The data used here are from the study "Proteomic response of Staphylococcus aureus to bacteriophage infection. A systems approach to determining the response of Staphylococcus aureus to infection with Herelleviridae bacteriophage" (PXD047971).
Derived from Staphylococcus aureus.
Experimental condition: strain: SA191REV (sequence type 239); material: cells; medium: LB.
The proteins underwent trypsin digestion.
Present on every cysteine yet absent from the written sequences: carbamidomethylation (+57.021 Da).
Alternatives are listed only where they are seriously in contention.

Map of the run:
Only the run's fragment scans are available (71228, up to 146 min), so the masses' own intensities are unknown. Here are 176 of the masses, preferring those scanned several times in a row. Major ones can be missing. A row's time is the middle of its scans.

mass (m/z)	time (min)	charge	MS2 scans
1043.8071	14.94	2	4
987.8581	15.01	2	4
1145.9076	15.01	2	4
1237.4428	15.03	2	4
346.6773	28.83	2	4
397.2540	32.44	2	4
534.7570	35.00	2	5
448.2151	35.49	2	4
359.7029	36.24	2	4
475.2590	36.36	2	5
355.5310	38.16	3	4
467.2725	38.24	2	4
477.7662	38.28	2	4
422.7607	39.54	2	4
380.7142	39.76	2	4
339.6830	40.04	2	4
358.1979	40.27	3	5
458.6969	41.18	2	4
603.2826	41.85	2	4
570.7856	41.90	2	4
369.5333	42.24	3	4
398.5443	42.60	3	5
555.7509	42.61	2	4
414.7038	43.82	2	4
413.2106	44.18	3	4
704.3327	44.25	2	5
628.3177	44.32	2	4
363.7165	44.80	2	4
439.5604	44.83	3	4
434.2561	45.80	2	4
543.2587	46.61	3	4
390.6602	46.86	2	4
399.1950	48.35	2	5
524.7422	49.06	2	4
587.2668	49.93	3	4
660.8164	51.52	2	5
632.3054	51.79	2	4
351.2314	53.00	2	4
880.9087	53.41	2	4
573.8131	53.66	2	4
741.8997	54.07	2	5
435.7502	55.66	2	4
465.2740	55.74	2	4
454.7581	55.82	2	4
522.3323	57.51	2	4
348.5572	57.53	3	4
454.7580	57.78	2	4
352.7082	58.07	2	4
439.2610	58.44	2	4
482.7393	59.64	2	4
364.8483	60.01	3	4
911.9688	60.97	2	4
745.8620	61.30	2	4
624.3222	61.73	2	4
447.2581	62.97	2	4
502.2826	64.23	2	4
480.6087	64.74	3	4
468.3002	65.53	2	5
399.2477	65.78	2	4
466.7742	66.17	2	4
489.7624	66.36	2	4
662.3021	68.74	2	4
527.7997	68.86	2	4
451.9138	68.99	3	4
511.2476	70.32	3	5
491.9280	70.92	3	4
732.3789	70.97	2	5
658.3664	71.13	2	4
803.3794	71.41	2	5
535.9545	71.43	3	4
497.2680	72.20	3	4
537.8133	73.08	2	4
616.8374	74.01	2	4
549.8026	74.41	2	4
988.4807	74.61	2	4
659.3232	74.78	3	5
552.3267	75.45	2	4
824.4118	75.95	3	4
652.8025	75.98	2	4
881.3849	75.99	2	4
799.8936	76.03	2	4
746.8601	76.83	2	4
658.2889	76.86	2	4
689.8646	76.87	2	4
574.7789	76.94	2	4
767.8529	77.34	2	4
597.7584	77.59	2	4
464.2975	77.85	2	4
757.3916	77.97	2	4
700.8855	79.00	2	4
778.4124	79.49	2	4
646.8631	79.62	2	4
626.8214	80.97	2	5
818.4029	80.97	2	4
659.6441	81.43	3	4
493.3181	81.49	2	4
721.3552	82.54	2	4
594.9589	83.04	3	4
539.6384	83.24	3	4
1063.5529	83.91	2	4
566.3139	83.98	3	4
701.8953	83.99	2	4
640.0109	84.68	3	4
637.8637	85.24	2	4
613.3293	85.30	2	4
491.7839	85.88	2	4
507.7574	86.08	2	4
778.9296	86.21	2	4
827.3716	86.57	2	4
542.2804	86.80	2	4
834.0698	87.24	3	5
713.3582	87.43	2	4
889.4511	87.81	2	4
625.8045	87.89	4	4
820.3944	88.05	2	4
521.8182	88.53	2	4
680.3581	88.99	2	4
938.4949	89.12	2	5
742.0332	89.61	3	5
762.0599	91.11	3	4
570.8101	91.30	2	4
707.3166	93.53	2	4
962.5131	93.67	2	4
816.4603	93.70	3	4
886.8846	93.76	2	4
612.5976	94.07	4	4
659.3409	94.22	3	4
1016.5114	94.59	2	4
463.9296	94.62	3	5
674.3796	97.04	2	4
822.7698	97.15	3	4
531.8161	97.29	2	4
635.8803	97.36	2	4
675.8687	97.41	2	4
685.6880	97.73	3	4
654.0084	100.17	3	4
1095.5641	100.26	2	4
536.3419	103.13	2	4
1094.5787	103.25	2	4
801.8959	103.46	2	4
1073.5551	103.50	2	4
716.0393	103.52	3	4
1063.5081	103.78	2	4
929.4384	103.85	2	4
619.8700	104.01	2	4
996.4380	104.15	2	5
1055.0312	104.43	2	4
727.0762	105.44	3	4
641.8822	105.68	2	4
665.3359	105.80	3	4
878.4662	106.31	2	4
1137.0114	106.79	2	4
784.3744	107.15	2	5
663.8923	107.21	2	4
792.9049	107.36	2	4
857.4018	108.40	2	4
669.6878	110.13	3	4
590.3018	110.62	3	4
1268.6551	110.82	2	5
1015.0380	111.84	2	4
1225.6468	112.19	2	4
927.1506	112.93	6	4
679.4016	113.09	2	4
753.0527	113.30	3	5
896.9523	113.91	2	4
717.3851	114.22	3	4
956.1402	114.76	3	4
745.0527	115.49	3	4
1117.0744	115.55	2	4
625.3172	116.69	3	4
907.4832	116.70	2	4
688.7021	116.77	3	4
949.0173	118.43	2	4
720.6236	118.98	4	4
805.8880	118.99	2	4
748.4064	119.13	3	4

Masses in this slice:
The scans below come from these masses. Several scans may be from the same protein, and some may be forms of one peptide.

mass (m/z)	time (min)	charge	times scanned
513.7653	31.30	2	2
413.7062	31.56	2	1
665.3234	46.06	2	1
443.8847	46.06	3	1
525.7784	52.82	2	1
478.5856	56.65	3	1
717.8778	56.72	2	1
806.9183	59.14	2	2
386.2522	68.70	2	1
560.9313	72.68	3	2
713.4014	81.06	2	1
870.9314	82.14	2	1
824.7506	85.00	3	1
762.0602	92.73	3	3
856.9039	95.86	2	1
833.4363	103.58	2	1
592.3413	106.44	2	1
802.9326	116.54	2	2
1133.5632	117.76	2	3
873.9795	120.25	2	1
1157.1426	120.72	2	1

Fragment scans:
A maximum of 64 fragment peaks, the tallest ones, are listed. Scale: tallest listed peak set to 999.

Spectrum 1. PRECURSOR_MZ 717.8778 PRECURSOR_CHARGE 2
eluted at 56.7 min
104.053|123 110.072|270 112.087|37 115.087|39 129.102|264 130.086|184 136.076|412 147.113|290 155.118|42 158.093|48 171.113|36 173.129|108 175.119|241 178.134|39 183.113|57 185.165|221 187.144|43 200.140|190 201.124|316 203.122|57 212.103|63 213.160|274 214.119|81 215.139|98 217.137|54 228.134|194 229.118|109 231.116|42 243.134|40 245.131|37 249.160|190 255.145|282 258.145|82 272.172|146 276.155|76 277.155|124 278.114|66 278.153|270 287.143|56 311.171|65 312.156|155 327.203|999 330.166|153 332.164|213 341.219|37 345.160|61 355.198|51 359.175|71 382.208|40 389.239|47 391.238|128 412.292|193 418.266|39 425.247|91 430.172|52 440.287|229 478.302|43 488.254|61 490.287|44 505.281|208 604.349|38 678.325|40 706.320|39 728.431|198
Plausible peptides:
#1 IYYEHPNVASIK picked at isotope +1 (0.35)
Assignments:
m/z 147.113: y1
m/z 418.266: y4
m/z 728.431: y7
m/z 277.155: b2
m/z 706.320: b5
m/z 129.102: y1-H2O
m/z 130.086: y1-NH3
m/z 249.160: a2
m/z 678.325: a5
m/z 258.145: int(VAS)
m/z 311.171: int(PNV)
m/z 382.208: int(PNVA)
m/z 430.172: int(YEH)
m/z 110.072: imm(H)
m/z 136.076: imm(Y)

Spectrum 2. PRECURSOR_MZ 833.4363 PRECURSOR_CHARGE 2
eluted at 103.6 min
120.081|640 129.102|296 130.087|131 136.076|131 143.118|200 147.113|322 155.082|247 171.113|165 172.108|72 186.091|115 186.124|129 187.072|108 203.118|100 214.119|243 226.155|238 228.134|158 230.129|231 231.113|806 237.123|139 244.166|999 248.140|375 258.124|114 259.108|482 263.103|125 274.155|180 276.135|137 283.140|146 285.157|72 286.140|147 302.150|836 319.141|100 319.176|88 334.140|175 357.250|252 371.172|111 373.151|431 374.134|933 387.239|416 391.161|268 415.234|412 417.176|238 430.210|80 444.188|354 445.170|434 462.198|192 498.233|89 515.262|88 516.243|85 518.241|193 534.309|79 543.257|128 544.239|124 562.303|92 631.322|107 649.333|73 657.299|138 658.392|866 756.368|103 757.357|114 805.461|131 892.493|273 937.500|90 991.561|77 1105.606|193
Plausible peptides:
#1 QFDAVNVSFPGFLPK (0.99)
Assignments:
m/z 147.113: y1
m/z 244.166: y2
m/z 357.250: y3
m/z 658.392: y6
m/z 805.461: y7
m/z 892.493: y8
m/z 991.561: y9
m/z 1105.606: y10
m/z 276.135: b2
m/z 391.161: b3
m/z 462.198: b4
m/z 129.102: y1-H2O
m/z 130.087: y1-NH3
m/z 226.155: y2-H2O
m/z 258.124: b2-H2O
m/z 259.108: b2-NH3
m/z 373.151: b3-H2O
m/z 374.134: b3-NH3
m/z 444.188: b4-H2O
m/z 445.170: b4-NH3
m/z 543.257: b5-H2O
m/z 544.239: b5-NH3
m/z 657.299: b6-H2O
m/z 756.368: b7-H2O
m/z 757.357: b7-NH3
m/z 248.140: a2
m/z 143.118: int(AV-CO)
m/z 155.082: int(PG)
m/z 171.113: int(AV)
m/z 186.124: int(VN-CO)
m/z 187.072: int(DA)
m/z 214.119: int(VN)
m/z 263.103: int(FD)
m/z 285.157: int(AVN)
m/z 286.140: int(DAV)
m/z 302.150: int(FPG)
m/z 334.140: int(FDA)
m/z 415.234: int(PGFL)
m/z 120.081: imm(F)

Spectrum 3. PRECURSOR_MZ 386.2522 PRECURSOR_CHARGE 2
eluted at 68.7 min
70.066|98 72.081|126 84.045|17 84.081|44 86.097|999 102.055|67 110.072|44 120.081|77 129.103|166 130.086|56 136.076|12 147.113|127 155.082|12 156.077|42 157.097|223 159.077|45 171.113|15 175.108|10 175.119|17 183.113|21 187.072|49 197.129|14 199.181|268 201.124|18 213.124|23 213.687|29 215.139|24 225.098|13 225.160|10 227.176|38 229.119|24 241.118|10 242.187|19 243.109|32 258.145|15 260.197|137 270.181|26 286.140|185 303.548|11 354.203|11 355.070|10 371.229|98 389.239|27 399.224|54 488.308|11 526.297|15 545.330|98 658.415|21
Plausible peptides:
#1 LLGVEIK (0.99)
Assignments:
m/z 147.113: y1
m/z 260.197: y2
m/z 389.239: y3
m/z 488.308: y4
m/z 545.330: y5
m/z 658.415: y6
m/z 227.176: b2
m/z 129.103: y1-H2O
m/z 130.086: y1-NH3
m/z 242.187: y2-H2O
m/z 371.229: y3-H2O
m/z 199.181: a2
m/z 157.097: int(GV)
m/z 171.113: int(LG)
m/z 201.124: int(VE-CO)
m/z 229.119: int(VE)
m/z 270.181: int(LGV)
m/z 286.140: int(GVE)
m/z 399.224: int(LGVE)
m/z 72.081: imm(V)
m/z 84.045: imm(E-H2O)
m/z 84.081: imm(K-NH3)
m/z 86.097: imm(L/I)
m/z 102.055: imm(E)

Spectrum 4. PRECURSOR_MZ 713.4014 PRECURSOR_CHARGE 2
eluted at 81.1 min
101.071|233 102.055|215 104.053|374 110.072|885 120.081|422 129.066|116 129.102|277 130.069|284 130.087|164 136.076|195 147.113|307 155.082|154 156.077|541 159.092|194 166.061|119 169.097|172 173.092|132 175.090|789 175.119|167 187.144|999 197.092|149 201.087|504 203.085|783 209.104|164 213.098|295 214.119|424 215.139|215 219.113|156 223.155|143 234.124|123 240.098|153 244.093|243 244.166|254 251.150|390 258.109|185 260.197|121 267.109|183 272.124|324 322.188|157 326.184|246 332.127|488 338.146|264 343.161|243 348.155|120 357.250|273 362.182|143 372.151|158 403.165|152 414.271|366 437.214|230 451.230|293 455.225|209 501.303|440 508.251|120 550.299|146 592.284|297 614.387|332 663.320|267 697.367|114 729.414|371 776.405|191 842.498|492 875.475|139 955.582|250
Plausible peptides:
#1 VNEQIIDISGPLK (0.99)
Assignments:
m/z 147.113: y1
m/z 260.197: y2
m/z 357.250: y3
m/z 414.271: y4
m/z 501.303: y5
m/z 614.387: y6
m/z 729.414: y7
m/z 842.498: y8
m/z 955.582: y9
m/z 214.119: b2
m/z 343.161: b3
m/z 129.102: y1-H2O
m/z 130.087: y1-NH3
m/z 197.092: b2-NH3
m/z 372.151: int(NEQ)
m/z 101.071: imm(Q)
m/z 102.055: imm(E)

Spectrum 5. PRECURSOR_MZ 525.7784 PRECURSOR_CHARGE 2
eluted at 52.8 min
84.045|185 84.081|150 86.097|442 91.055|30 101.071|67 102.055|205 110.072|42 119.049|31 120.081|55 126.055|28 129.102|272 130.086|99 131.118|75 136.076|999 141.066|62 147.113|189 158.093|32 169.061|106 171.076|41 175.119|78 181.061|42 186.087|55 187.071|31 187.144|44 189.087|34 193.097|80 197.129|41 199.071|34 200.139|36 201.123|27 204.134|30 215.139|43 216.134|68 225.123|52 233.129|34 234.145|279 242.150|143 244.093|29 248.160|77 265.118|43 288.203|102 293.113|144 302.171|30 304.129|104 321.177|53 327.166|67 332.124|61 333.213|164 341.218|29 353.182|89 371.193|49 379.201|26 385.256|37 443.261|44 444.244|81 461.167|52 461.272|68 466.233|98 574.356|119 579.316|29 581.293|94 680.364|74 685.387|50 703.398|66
Plausible peptides:
#1 IQDLPYSSK (0.99)
Assignments:
m/z 147.113: y1
m/z 234.145: y2
m/z 321.177: y3
m/z 581.293: y5
m/z 242.150: b2
m/z 129.102: y1-H2O
m/z 130.086: y1-NH3
m/z 216.134: y2-H2O
m/z 466.233: y4-H2O
m/z 225.123: b2-NH3
m/z 244.093: int(QD)
m/z 84.045: imm(Q-NH3)
m/z 84.081: imm(K-NH3)
m/z 86.097: imm(L/I)
m/z 101.071: imm(Q)
m/z 136.076: imm(Y)

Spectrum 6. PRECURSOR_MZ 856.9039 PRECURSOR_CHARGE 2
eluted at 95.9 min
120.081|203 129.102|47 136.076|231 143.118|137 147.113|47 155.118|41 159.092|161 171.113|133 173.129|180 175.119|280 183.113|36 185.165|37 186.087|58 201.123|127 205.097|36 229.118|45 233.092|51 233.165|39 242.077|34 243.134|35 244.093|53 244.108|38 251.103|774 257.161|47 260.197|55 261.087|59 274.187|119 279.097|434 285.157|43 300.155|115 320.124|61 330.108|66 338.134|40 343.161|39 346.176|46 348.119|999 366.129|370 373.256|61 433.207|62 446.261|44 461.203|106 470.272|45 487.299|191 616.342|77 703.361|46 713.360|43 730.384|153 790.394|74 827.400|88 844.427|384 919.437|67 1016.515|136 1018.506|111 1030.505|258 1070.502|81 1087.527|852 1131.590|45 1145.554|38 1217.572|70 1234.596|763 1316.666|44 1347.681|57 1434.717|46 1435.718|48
Plausible peptides:
#1 DYSIFGWNNENVVR (0.99)
Assignments:
m/z 175.119: y1
m/z 274.187: y2
m/z 373.256: y3
m/z 487.299: y4
m/z 616.342: y5
m/z 730.384: y6
m/z 844.427: y7
m/z 1030.505: y8
m/z 1087.527: y9
m/z 1234.596: y10
m/z 1347.681: y11
m/z 1434.717: y12
m/z 279.097: b2
m/z 366.129: b3
m/z 257.161: y2-NH3
m/z 470.272: y4-NH3
m/z 713.360: y6-NH3
m/z 827.400: y7-NH3
m/z 1070.502: y9-NH3
m/z 1217.572: y10-NH3
m/z 261.087: b2-H2O
m/z 348.119: b3-H2O
m/z 461.203: b4-H2O
m/z 251.103: a2
m/z 338.134: a3
m/z 173.129: int(SI-CO)
m/z 183.113: int(SI-H2O)
m/z 201.123: int(SI)
m/z 205.097: int(FG)
m/z 244.093: int(NE)
m/z 244.108: int(GW)
m/z 343.161: int(ENV)
m/z 120.081: imm(F)
m/z 136.076: imm(Y)
m/z 159.092: imm(W)
m/z 1435.718: y12 M+1

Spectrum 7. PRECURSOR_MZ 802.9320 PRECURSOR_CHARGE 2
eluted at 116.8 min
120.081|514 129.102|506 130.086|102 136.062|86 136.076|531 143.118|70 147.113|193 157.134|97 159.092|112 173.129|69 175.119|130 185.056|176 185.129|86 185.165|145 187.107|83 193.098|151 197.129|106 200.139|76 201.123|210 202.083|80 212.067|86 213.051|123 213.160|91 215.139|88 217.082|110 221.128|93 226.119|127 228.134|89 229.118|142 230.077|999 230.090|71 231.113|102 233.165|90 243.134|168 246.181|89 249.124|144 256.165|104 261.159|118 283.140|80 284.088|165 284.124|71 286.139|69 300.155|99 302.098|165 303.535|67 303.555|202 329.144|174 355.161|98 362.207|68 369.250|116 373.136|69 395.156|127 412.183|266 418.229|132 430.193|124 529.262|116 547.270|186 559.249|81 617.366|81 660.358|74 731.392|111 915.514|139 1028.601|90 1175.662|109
Plausible peptides:
#1 DNVTFILAAIEGDKV (0.99)
Assignments:
m/z 246.181: y2
m/z 418.229: y4
m/z 547.270: y5
m/z 660.358: y6
m/z 731.392: y7
m/z 915.514: y9
m/z 1028.601: y10
m/z 1175.662: y11
m/z 230.077: b2
m/z 329.144: b3
m/z 430.193: b4
m/z 529.262: y5-H2O
m/z 212.067: b2-H2O
m/z 213.051: b2-NH3
m/z 412.183: b4-H2O
m/z 559.249: b5-H2O
m/z 202.083: a2
m/z 256.165: int(LAA)
m/z 284.088: int(EGD-H2O)
m/z 300.155: int(IEG)
m/z 302.098: int(EGD)
m/z 362.207: int(TFI)
m/z 369.250: int(ILAA)
m/z 120.081: imm(F)

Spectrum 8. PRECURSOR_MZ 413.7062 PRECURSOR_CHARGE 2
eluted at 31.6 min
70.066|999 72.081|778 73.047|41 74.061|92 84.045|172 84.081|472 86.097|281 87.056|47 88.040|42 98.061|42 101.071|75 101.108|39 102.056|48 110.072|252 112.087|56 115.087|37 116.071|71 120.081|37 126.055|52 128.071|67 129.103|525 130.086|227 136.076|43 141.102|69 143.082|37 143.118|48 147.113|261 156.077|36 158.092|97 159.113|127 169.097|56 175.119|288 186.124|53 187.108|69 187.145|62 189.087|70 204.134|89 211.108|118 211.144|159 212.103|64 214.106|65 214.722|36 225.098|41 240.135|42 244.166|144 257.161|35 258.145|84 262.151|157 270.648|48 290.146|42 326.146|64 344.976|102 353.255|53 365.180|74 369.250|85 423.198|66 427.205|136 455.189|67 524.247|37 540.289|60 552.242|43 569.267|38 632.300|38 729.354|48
Plausible peptides:
#1 PPNNEQK (0.80)
Assignments:
m/z 147.113: y1
m/z 632.300: y5
m/z 729.354: y6
m/z 365.180: y6++
m/z 423.198: b4
m/z 552.242: b5
m/z 129.103: y1-H2O
m/z 130.086: y1-NH3
m/z 257.161: y2-H2O
m/z 258.145: y2-NH3
m/z 524.247: a5
m/z 326.146: int(PNN)
m/z 455.189: int(PNNE)
m/z 70.066: imm(P)
m/z 84.045: imm(E-H2O)
m/z 84.081: imm(K-NH3)
m/z 87.056: imm(N)
m/z 101.071: imm(Q)
m/z 101.108: imm(K)
m/z 102.056: imm(E)

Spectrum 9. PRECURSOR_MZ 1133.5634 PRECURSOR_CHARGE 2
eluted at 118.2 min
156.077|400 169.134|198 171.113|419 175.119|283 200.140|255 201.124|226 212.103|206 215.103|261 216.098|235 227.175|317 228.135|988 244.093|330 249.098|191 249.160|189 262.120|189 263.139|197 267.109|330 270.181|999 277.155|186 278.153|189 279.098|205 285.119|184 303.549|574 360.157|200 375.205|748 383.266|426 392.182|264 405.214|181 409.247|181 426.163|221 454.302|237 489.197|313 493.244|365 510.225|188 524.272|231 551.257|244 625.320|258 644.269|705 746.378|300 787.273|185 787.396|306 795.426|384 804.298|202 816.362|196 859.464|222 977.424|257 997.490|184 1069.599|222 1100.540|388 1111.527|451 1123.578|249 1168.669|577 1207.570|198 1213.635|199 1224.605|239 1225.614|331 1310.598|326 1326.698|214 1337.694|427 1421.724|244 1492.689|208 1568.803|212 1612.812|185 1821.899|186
Plausible peptides:
#1 LNFYDYLLLNSDGLTDYVK (0.99)
Assignments:
m/z 409.247: y3
m/z 524.272: y4
m/z 625.320: y5
m/z 795.426: y7
m/z 997.490: y9
m/z 1111.527: y10
m/z 1224.605: y11
m/z 1337.694: y12
m/z 228.135: b2
m/z 375.205: b3
m/z 816.362: b6
m/z 200.140: a2
m/z 392.182: int(DYL)
m/z 454.302: int(LLLN)
m/z 1225.614: y11 M+1

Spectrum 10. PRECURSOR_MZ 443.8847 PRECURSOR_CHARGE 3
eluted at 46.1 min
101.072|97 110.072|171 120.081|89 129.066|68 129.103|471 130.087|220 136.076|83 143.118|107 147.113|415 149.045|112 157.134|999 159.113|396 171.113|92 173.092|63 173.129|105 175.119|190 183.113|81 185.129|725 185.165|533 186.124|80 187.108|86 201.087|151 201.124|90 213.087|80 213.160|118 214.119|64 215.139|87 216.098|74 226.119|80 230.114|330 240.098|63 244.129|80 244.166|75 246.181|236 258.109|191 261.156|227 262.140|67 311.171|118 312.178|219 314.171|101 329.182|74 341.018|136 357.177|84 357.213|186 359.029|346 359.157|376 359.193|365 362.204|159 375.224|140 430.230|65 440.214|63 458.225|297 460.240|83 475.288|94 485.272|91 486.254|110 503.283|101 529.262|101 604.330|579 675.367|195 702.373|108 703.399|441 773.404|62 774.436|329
Plausible peptides:
#1 TNATVDSLTDHR (0.90)
Assignments:
m/z 175.119: y1
m/z 312.178: y2
m/z 216.098: b2
m/z 110.072: imm(H)

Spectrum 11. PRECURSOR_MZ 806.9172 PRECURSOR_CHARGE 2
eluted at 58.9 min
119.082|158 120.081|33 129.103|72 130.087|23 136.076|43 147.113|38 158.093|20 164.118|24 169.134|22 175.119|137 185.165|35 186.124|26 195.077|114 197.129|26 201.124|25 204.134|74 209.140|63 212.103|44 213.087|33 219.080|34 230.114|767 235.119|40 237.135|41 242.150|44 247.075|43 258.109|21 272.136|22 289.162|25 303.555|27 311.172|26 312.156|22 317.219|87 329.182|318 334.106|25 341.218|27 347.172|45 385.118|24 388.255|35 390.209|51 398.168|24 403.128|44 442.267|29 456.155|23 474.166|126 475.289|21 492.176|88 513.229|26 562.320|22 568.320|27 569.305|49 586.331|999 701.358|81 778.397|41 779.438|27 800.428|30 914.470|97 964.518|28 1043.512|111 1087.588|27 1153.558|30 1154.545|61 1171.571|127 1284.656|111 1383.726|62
Plausible peptides:
#1 TQVIQENVDPVTNR (0.99)
Assignments:
m/z 175.119: y1
m/z 289.162: y2
m/z 390.209: y3
m/z 586.331: y5
m/z 701.358: y6
m/z 800.428: y7
m/z 914.470: y8
m/z 1043.512: y9
m/z 1171.571: y10
m/z 1284.656: y11
m/z 1383.726: y12
m/z 230.114: b2
m/z 329.182: b3
m/z 442.267: b4
m/z 158.093: y1-NH3
m/z 272.136: y2-NH3
m/z 568.320: y5-H2O
m/z 569.305: y5-NH3
m/z 1153.558: y10-H2O
m/z 1154.545: y10-NH3
m/z 212.103: b2-H2O
m/z 213.087: b2-NH3
m/z 311.172: b3-H2O
m/z 312.156: b3-NH3
m/z 169.134: int(PV-CO)
m/z 197.129: int(PV)
m/z 201.124: int(VT)
m/z 242.150: int(IQ)
m/z 258.109: int(QE)
m/z 341.218: int(QVI)

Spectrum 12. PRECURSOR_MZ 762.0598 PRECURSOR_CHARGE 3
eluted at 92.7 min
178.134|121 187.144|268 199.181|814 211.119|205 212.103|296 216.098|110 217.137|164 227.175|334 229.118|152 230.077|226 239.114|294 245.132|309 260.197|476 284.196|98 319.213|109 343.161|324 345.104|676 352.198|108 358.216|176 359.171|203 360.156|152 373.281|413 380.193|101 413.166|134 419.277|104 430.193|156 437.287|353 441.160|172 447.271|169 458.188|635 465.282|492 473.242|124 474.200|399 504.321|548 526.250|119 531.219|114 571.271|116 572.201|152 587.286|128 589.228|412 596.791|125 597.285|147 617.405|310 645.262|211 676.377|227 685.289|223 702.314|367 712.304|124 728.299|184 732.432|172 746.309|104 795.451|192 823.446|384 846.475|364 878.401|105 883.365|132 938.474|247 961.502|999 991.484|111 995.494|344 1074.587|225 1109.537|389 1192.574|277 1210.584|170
Plausible peptides: unknown

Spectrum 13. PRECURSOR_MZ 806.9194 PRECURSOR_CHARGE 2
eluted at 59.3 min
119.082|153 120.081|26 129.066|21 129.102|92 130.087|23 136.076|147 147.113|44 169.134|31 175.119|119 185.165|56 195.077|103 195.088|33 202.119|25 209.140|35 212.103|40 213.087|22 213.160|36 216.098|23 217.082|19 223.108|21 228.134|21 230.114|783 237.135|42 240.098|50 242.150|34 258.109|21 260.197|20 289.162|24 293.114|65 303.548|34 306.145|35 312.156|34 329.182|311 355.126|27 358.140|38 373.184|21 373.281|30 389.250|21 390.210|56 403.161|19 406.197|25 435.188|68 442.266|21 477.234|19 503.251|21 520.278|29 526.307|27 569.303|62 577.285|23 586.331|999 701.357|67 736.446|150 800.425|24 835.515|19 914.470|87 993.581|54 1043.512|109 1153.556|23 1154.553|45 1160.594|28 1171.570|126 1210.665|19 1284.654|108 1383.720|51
The same precursor as scan 11 and at about the same time. Recurring here: that scan's y5, y6, y7, y8, y9, y10, y11 and y12.
Plausible peptides:
#1 TQVIQENVDPVTNR (0.99)
Assignments:
m/z 175.119: y1
m/z 289.162: y2
m/z 390.210: y3
m/z 586.331: y5
m/z 701.357: y6
m/z 800.425: y7
m/z 914.470: y8
m/z 1043.512: y9
m/z 1171.570: y10
m/z 1284.654: y11
m/z 1383.720: y12
m/z 230.114: b2
m/z 329.182: b3
m/z 442.266: b4
m/z 373.184: y3-NH3
m/z 569.303: y5-NH3
m/z 1153.556: y10-H2O
m/z 1154.553: y10-NH3
m/z 577.285: y10-H2O++
m/z 212.103: b2-H2O
m/z 213.087: b2-NH3
m/z 312.156: b3-NH3
m/z 202.119: a2
m/z 185.165: int(VI-CO)
m/z 213.160: int(VI)
m/z 216.098: int(TN)
m/z 228.134: int(QV)
m/z 240.098: int(QE-H2O)
m/z 242.150: int(IQ)
m/z 258.109: int(QE)

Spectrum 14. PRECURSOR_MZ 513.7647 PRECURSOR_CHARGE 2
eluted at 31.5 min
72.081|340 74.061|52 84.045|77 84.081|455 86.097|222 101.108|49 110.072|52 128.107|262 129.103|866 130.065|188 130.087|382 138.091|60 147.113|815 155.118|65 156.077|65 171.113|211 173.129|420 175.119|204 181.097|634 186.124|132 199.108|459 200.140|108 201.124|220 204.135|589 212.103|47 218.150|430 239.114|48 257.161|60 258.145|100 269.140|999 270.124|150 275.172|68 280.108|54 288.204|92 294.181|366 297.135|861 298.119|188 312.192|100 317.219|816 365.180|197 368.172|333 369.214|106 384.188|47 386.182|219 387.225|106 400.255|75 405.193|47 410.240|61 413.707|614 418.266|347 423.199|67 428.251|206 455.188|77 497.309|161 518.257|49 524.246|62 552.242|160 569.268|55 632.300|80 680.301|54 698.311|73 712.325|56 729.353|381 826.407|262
Plausible peptides:
#1 VTPPNNEQK (0.95)
Assignments:
m/z 147.113: y1
m/z 275.172: y2
m/z 518.257: y4
m/z 632.300: y5
m/z 729.353: y6
m/z 365.180: y6++
m/z 826.407: y7
m/z 413.707: y7++
m/z 201.124: b2
m/z 129.103: y1-H2O
m/z 130.087: y1-NH3
m/z 257.161: y2-H2O
m/z 258.145: y2-NH3
m/z 712.325: y6-NH3
m/z 405.193: y7-NH3++
m/z 173.129: a2
m/z 423.199: int(PPNN)
m/z 455.188: int(PNNE)
m/z 552.242: int(PPNNE)
m/z 680.301: int(PPNNEQ)
m/z 72.081: imm(V)
m/z 74.061: imm(T)
m/z 84.045: imm(E-H2O)
m/z 84.081: imm(K-NH3)
m/z 101.108: imm(K)

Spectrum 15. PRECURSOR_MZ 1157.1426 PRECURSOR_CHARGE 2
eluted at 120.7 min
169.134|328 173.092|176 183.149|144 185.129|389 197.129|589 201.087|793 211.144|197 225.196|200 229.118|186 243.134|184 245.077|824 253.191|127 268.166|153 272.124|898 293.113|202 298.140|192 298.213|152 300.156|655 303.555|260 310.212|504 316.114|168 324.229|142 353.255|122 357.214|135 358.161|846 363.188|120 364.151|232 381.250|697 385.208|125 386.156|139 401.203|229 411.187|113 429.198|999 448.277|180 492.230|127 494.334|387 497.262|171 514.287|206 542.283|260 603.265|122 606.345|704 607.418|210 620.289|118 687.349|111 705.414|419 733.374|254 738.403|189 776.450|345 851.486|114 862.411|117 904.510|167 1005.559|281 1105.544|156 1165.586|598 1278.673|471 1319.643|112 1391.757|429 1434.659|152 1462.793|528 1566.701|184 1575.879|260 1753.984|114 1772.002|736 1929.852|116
Plausible peptides:
#1 AIDELPVIALLCTQAVGTSTIK (0.99)
Assignments:
m/z 448.277: y4
m/z 606.345: y6
m/z 705.414: y7
m/z 776.450: y8
m/z 904.510: y9
m/z 1005.559: y10
m/z 1165.586: y11
m/z 1278.673: y12
m/z 1391.757: y13
m/z 1462.793: y14
m/z 1575.879: y15
m/z 1772.002: y17
m/z 185.129: b2
m/z 300.156: b3
m/z 429.198: b4
m/z 542.283: b5
m/z 738.403: b7
m/z 851.486: b8
m/z 1753.984: y17-H2O
m/z 411.187: b4-H2O
m/z 401.203: a4
m/z 514.287: a5
m/z 169.134: int(PV-CO)
m/z 183.149: int(LP-CO)
m/z 197.129: int(PV)
m/z 211.144: int(LP)
m/z 229.118: int(ID)
m/z 243.134: int(EL)
m/z 245.077: int(DE)
m/z 298.213: int(IAL)
m/z 310.212: int(LPV)
m/z 358.161: int(IDE)
m/z 381.250: int(PVIA)
m/z 494.334: int(PVIAL)
m/z 607.418: int(PVIALL)

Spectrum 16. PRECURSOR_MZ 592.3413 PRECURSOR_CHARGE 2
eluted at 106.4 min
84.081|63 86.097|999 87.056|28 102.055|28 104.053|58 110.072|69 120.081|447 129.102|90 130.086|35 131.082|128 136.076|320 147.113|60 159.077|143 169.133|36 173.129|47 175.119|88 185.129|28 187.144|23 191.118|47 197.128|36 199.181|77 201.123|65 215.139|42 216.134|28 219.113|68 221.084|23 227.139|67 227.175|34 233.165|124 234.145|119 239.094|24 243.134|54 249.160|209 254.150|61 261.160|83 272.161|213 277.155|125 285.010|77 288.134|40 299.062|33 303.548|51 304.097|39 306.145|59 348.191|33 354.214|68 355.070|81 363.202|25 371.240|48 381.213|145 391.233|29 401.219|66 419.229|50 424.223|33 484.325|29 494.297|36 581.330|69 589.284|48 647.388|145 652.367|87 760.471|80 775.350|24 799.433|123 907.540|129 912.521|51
Plausible peptides:
#1 SAILFASLFSK (0.99)
Assignments:
m/z 147.113: y1
m/z 234.145: y2
m/z 381.213: y3
m/z 494.297: y4
m/z 581.330: y5
m/z 652.367: y6
m/z 799.433: y7
m/z 912.521: y8
m/z 159.077: b2
m/z 272.161: b3
m/z 129.102: y1-H2O
m/z 130.086: y1-NH3
m/z 216.134: y2-H2O
m/z 363.202: y3-H2O
m/z 254.150: b3-H2O
m/z 131.082: a2
m/z 173.129: int(SL-CO)
m/z 185.129: int(AI)
m/z 191.118: int(FA-CO)
m/z 199.181: int(IL-CO)
m/z 201.123: int(SL)
m/z 219.113: int(FA)
m/z 227.175: int(IL)
m/z 233.165: int(LF-CO)
m/z 261.160: int(LF)
m/z 288.134: int(FAS-H2O)
m/z 306.145: int(FAS)
m/z 348.191: int(SLF)
m/z 419.229: int(LFAS)
m/z 84.081: imm(K-NH3)
m/z 86.097: imm(L/I)
m/z 120.081: imm(F)

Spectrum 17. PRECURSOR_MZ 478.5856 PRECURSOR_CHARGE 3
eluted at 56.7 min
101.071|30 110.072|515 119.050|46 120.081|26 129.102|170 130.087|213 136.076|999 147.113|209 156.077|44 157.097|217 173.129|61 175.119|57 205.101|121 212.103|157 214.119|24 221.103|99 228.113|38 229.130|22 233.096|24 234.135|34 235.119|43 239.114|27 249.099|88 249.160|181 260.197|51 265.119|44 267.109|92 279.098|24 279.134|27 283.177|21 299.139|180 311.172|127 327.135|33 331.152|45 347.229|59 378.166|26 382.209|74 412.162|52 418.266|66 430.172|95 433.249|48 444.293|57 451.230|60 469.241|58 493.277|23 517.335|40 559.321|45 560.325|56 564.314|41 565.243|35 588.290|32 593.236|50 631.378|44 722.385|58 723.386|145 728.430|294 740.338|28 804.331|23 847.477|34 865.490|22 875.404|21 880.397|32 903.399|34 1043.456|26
Plausible peptides:
#1 IYYEHPNVASIK (0.99)
Assignments:
m/z 147.113: y1
m/z 260.197: y2
m/z 347.229: y3
m/z 418.266: y4
m/z 517.335: y5
m/z 631.378: y6
m/z 728.430: y7
m/z 865.490: y8
m/z 433.249: y8++
m/z 129.102: y1-H2O
m/z 130.087: y1-NH3
m/z 847.477: y8-H2O
m/z 249.160: a2
m/z 212.103: int(PN)
m/z 214.119: int(NV)
m/z 235.119: int(HP)
m/z 239.114: int(EH-CO)
m/z 249.099: int(EH-H2O)
m/z 267.109: int(EH)
m/z 299.139: int(YY-CO)
m/z 311.172: int(PNV)
m/z 327.135: int(YY)
m/z 382.209: int(PNVA)
m/z 412.162: int(YEH-H2O)
m/z 430.172: int(YEH)
m/z 469.241: int(PNVAS)
m/z 593.236: int(YYEH)
m/z 110.072: imm(H)
m/z 136.076: imm(Y)

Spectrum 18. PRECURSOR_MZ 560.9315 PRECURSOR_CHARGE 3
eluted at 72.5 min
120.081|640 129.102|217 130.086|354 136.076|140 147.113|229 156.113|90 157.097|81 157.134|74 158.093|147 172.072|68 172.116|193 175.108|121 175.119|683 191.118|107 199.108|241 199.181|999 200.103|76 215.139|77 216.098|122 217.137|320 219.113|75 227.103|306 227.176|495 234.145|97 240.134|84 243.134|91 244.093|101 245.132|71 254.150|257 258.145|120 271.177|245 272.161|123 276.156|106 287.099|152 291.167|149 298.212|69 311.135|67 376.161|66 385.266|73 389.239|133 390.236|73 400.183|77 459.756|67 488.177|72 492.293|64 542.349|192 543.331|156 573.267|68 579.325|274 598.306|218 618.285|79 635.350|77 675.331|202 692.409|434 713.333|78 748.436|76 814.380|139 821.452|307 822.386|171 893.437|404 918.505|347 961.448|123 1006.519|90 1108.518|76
Plausible peptides:
#1 MLEAQFFTDTGQHR (0.99)
Assignments:
m/z 175.119: y1
m/z 598.306: y5
m/z 713.333: y6
m/z 814.380: y7
m/z 961.448: y8
m/z 1108.518: y9
m/z 245.132: b2
m/z 573.267: b5
m/z 158.093: y1-NH3
m/z 217.137: a2
m/z 120.081: imm(F)
Probable co-eluting peptide: ILAFDGNLEK, 2+, precursor 560.31. Ions: y1 147.113, b2 227.176, y2 276.156, b3 298.212, y3 389.239, y6 675.331, y8 893.437, y9 1006.519

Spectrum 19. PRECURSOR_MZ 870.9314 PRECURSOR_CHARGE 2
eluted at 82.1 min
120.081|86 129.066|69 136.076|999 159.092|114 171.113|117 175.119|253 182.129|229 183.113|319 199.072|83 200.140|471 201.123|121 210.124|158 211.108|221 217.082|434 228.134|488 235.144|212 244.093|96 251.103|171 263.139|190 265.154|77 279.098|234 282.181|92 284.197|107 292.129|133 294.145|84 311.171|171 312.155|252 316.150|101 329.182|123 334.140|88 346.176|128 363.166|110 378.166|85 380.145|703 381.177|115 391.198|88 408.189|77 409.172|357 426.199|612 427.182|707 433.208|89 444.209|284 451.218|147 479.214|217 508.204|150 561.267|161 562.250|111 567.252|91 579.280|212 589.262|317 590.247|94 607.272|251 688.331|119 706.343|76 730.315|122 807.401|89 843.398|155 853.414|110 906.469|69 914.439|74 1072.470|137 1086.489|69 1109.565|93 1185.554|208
Plausible peptides:
#1 LSVQQLNDLYYNDR (0.95)
Assignments:
m/z 175.119: y1
m/z 567.252: y4
m/z 730.315: y5
m/z 843.398: y6
m/z 1072.470: y8
m/z 1185.554: y9
m/z 201.123: b2
m/z 183.113: b2-H2O
m/z 282.181: b3-H2O
m/z 136.076: imm(Y)

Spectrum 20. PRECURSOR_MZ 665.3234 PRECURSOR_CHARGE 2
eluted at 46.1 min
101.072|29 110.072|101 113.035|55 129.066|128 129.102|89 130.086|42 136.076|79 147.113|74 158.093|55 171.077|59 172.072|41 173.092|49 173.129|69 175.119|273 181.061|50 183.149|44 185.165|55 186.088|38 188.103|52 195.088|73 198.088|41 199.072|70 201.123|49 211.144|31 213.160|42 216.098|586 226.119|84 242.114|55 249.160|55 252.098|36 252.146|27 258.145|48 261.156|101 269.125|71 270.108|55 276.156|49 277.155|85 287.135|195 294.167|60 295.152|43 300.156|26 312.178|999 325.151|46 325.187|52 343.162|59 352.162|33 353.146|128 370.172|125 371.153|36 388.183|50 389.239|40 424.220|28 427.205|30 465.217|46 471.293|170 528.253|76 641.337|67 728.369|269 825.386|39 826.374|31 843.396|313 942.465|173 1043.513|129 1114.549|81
Same neutral mass as scan 10, at another charge and at about the same time. Recurring here: that scan's b2, y1 and y2.
Plausible peptides:
#1 TNATVDSLTDHR (0.99)
Assignments:
m/z 175.119: y1
m/z 312.178: y2
m/z 427.205: y3
m/z 528.253: y4
m/z 641.337: y5
m/z 728.369: y6
m/z 843.396: y7
m/z 942.465: y8
m/z 1043.513: y9
m/z 1114.549: y10
m/z 216.098: b2
m/z 287.135: b3
m/z 388.183: b4
m/z 158.093: y1-NH3
m/z 294.167: y2-H2O
m/z 295.152: y2-NH3
m/z 825.386: y7-H2O
m/z 826.374: y7-NH3
m/z 198.088: b2-H2O
m/z 199.072: b2-NH3
m/z 269.125: b3-H2O
m/z 270.108: b3-NH3
m/z 370.172: b4-H2O
m/z 371.153: b4-NH3
m/z 188.103: a2
m/z 173.092: int(AT)
m/z 173.129: int(TV-CO)
m/z 186.088: int(NA)
m/z 201.123: int(TV)
m/z 110.072: imm(H)

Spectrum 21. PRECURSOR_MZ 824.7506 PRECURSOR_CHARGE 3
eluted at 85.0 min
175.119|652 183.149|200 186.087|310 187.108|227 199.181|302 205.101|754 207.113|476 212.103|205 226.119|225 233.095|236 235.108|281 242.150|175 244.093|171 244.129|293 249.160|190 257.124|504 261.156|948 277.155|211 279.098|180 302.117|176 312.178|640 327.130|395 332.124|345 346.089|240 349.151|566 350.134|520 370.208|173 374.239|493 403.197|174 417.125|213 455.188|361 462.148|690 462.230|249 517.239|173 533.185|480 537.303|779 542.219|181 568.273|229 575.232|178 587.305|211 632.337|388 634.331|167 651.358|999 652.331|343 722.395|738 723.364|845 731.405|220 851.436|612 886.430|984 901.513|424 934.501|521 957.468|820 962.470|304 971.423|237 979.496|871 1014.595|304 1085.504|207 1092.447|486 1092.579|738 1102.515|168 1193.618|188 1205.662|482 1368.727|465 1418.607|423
Plausible peptides:
#1 QGYVSPNDQLYLIQEAPIEHR picked at isotope +2 (0.99)
Assignments:
m/z 175.119: y1
m/z 312.178: y2
m/z 651.358: y5
m/z 722.395: y6
m/z 851.436: y7
m/z 979.496: y8
m/z 1092.579: y9
m/z 1205.662: y10
m/z 1368.727: y11
m/z 186.087: b2
m/z 349.151: b3
m/z 1102.515: b10
m/z 634.331: y5-NH3
m/z 962.470: y8-NH3
m/z 332.124: b3-NH3
m/z 517.239: b5-H2O
m/z 971.423: b9-H2O
m/z 327.130: int(PND)
m/z 455.188: int(PNDQ)
m/z 568.273: int(PNDQL)

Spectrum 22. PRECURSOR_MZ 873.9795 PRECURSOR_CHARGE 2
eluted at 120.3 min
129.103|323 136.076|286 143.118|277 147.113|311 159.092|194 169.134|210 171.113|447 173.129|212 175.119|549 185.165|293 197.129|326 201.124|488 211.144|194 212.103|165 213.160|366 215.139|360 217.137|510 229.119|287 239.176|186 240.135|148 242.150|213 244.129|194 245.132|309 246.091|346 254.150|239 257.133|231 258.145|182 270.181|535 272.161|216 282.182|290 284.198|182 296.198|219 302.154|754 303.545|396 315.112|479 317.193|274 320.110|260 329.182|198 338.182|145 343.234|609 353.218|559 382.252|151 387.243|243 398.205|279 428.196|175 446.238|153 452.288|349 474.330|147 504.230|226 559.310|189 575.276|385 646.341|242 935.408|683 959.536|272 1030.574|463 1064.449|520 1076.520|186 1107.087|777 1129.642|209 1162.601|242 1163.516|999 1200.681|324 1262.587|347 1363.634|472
Plausible peptides:
#1 IGMMLAVASLLSSEPVK picked at isotope +1 (0.99)
Assignments:
m/z 147.113: y1
m/z 343.234: y3
m/z 559.310: y5
m/z 646.341: y6
m/z 959.536: y9
m/z 1030.574: y10
m/z 1129.642: y11
m/z 1200.681: y12
m/z 171.113: b2
m/z 302.154: b3
m/z 129.103: y1-H2O
m/z 143.118: a2

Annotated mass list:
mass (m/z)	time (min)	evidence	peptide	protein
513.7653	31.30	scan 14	VTPPNNEQK	clfB
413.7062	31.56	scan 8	PPNNEQK (uncertain)	clfB, if the peptide is right
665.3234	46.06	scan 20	TNATVDSLTDHR	3-phosphoshikimate 1-carboxyvinyltransferase (A0AAN1ZN08)
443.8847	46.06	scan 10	TNATVDSLTDHR	3-phosphoshikimate 1-carboxyvinyltransferase (A0AAN1ZN08)
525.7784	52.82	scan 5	IQDLPYSSK	MOSC domain-containing protein (A0AAW4YAK5)
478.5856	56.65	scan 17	IYYEHPNVASIK	clfB
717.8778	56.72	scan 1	IYYEHPNVASIK picked at isotope +1 (only a guess)	clfB, if the peptide is right
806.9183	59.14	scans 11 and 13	TQVIQENVDPVTNR	clfB
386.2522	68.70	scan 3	LLGVEIK	3-phosphoshikimate 1-carboxyvinyltransferase (A0AAN1ZN08)
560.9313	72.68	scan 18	MLEAQFFTDTGQHR	protein-serine/threonine phosphatase (A0A641AAG6)
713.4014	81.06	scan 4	VNEQIIDISGPLK	3-phosphoshikimate 1-carboxyvinyltransferase (A0AAN1ZN08)
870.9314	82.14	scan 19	LSVQQLNDLYYNDR	MOSC domain-containing protein (A0AAW4YAK5)
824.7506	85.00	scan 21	QGYVSPNDQLYLIQEAPIEHR picked at isotope +2	MOSC domain-containing protein (A0AAW4YAK5)
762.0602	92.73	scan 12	unlabelled	-
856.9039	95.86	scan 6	DYSIFGWNNENVVR	clfB
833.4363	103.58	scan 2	QFDAVNVSFPGFLPK	3-phosphoshikimate 1-carboxyvinyltransferase (A0AAN1ZN08)
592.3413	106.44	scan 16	SAILFASLFSK	3-phosphoshikimate 1-carboxyvinyltransferase (A0AAN1ZN08)
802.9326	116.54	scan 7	DNVTFILAAIEGDKV	protein-serine/threonine phosphatase (A0A641AAG6)
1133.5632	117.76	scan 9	LNFYDYLLLNSDGLTDYVK	protein-serine/threonine phosphatase (A0A641AAG6)
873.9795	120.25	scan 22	IGMMLAVASLLSSEPVK picked at isotope +1	3-phosphoshikimate 1-carboxyvinyltransferase (A0AAN1ZN08)
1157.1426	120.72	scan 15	AIDELPVIALLCTQAVGTSTIK	3-phosphoshikimate 1-carboxyvinyltransferase (A0AAN1ZN08)

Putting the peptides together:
- Scans 2, 3, 4, 10, 15, 16, 20 and 22: 7 peptides of 3-phosphoshikimate 1-carboxyvinyltransferase (aroA_2, A0AAN1ZN08). These scans cover residues 2-14, 60-66, 172-182, 315-336, 379-407 and 410-424 of its 432 residues.
- Scans 5, 19 and 21: 3 peptides of MOSC domain-containing protein (LB359_13235, A0AAW4YAK5). These scans cover residues 12-20 and 151-185 of its 217 residues.
- Scans 6, 11, 13, 14 and 17: 4 peptides of Clumping factor B (clfB, Q99R07). These scans cover residues 466-477, 502-529 and 806-814 of its 877 residues. Scans 1 and 8 may belong here too.
- Scans 7, 9 and 18: 3 peptides of protein-serine/threonine phosphatase (D7S40_01680, A0A641AAG6). These scans cover residues 1-14, 183-201 and 233-247 of its 247 residues.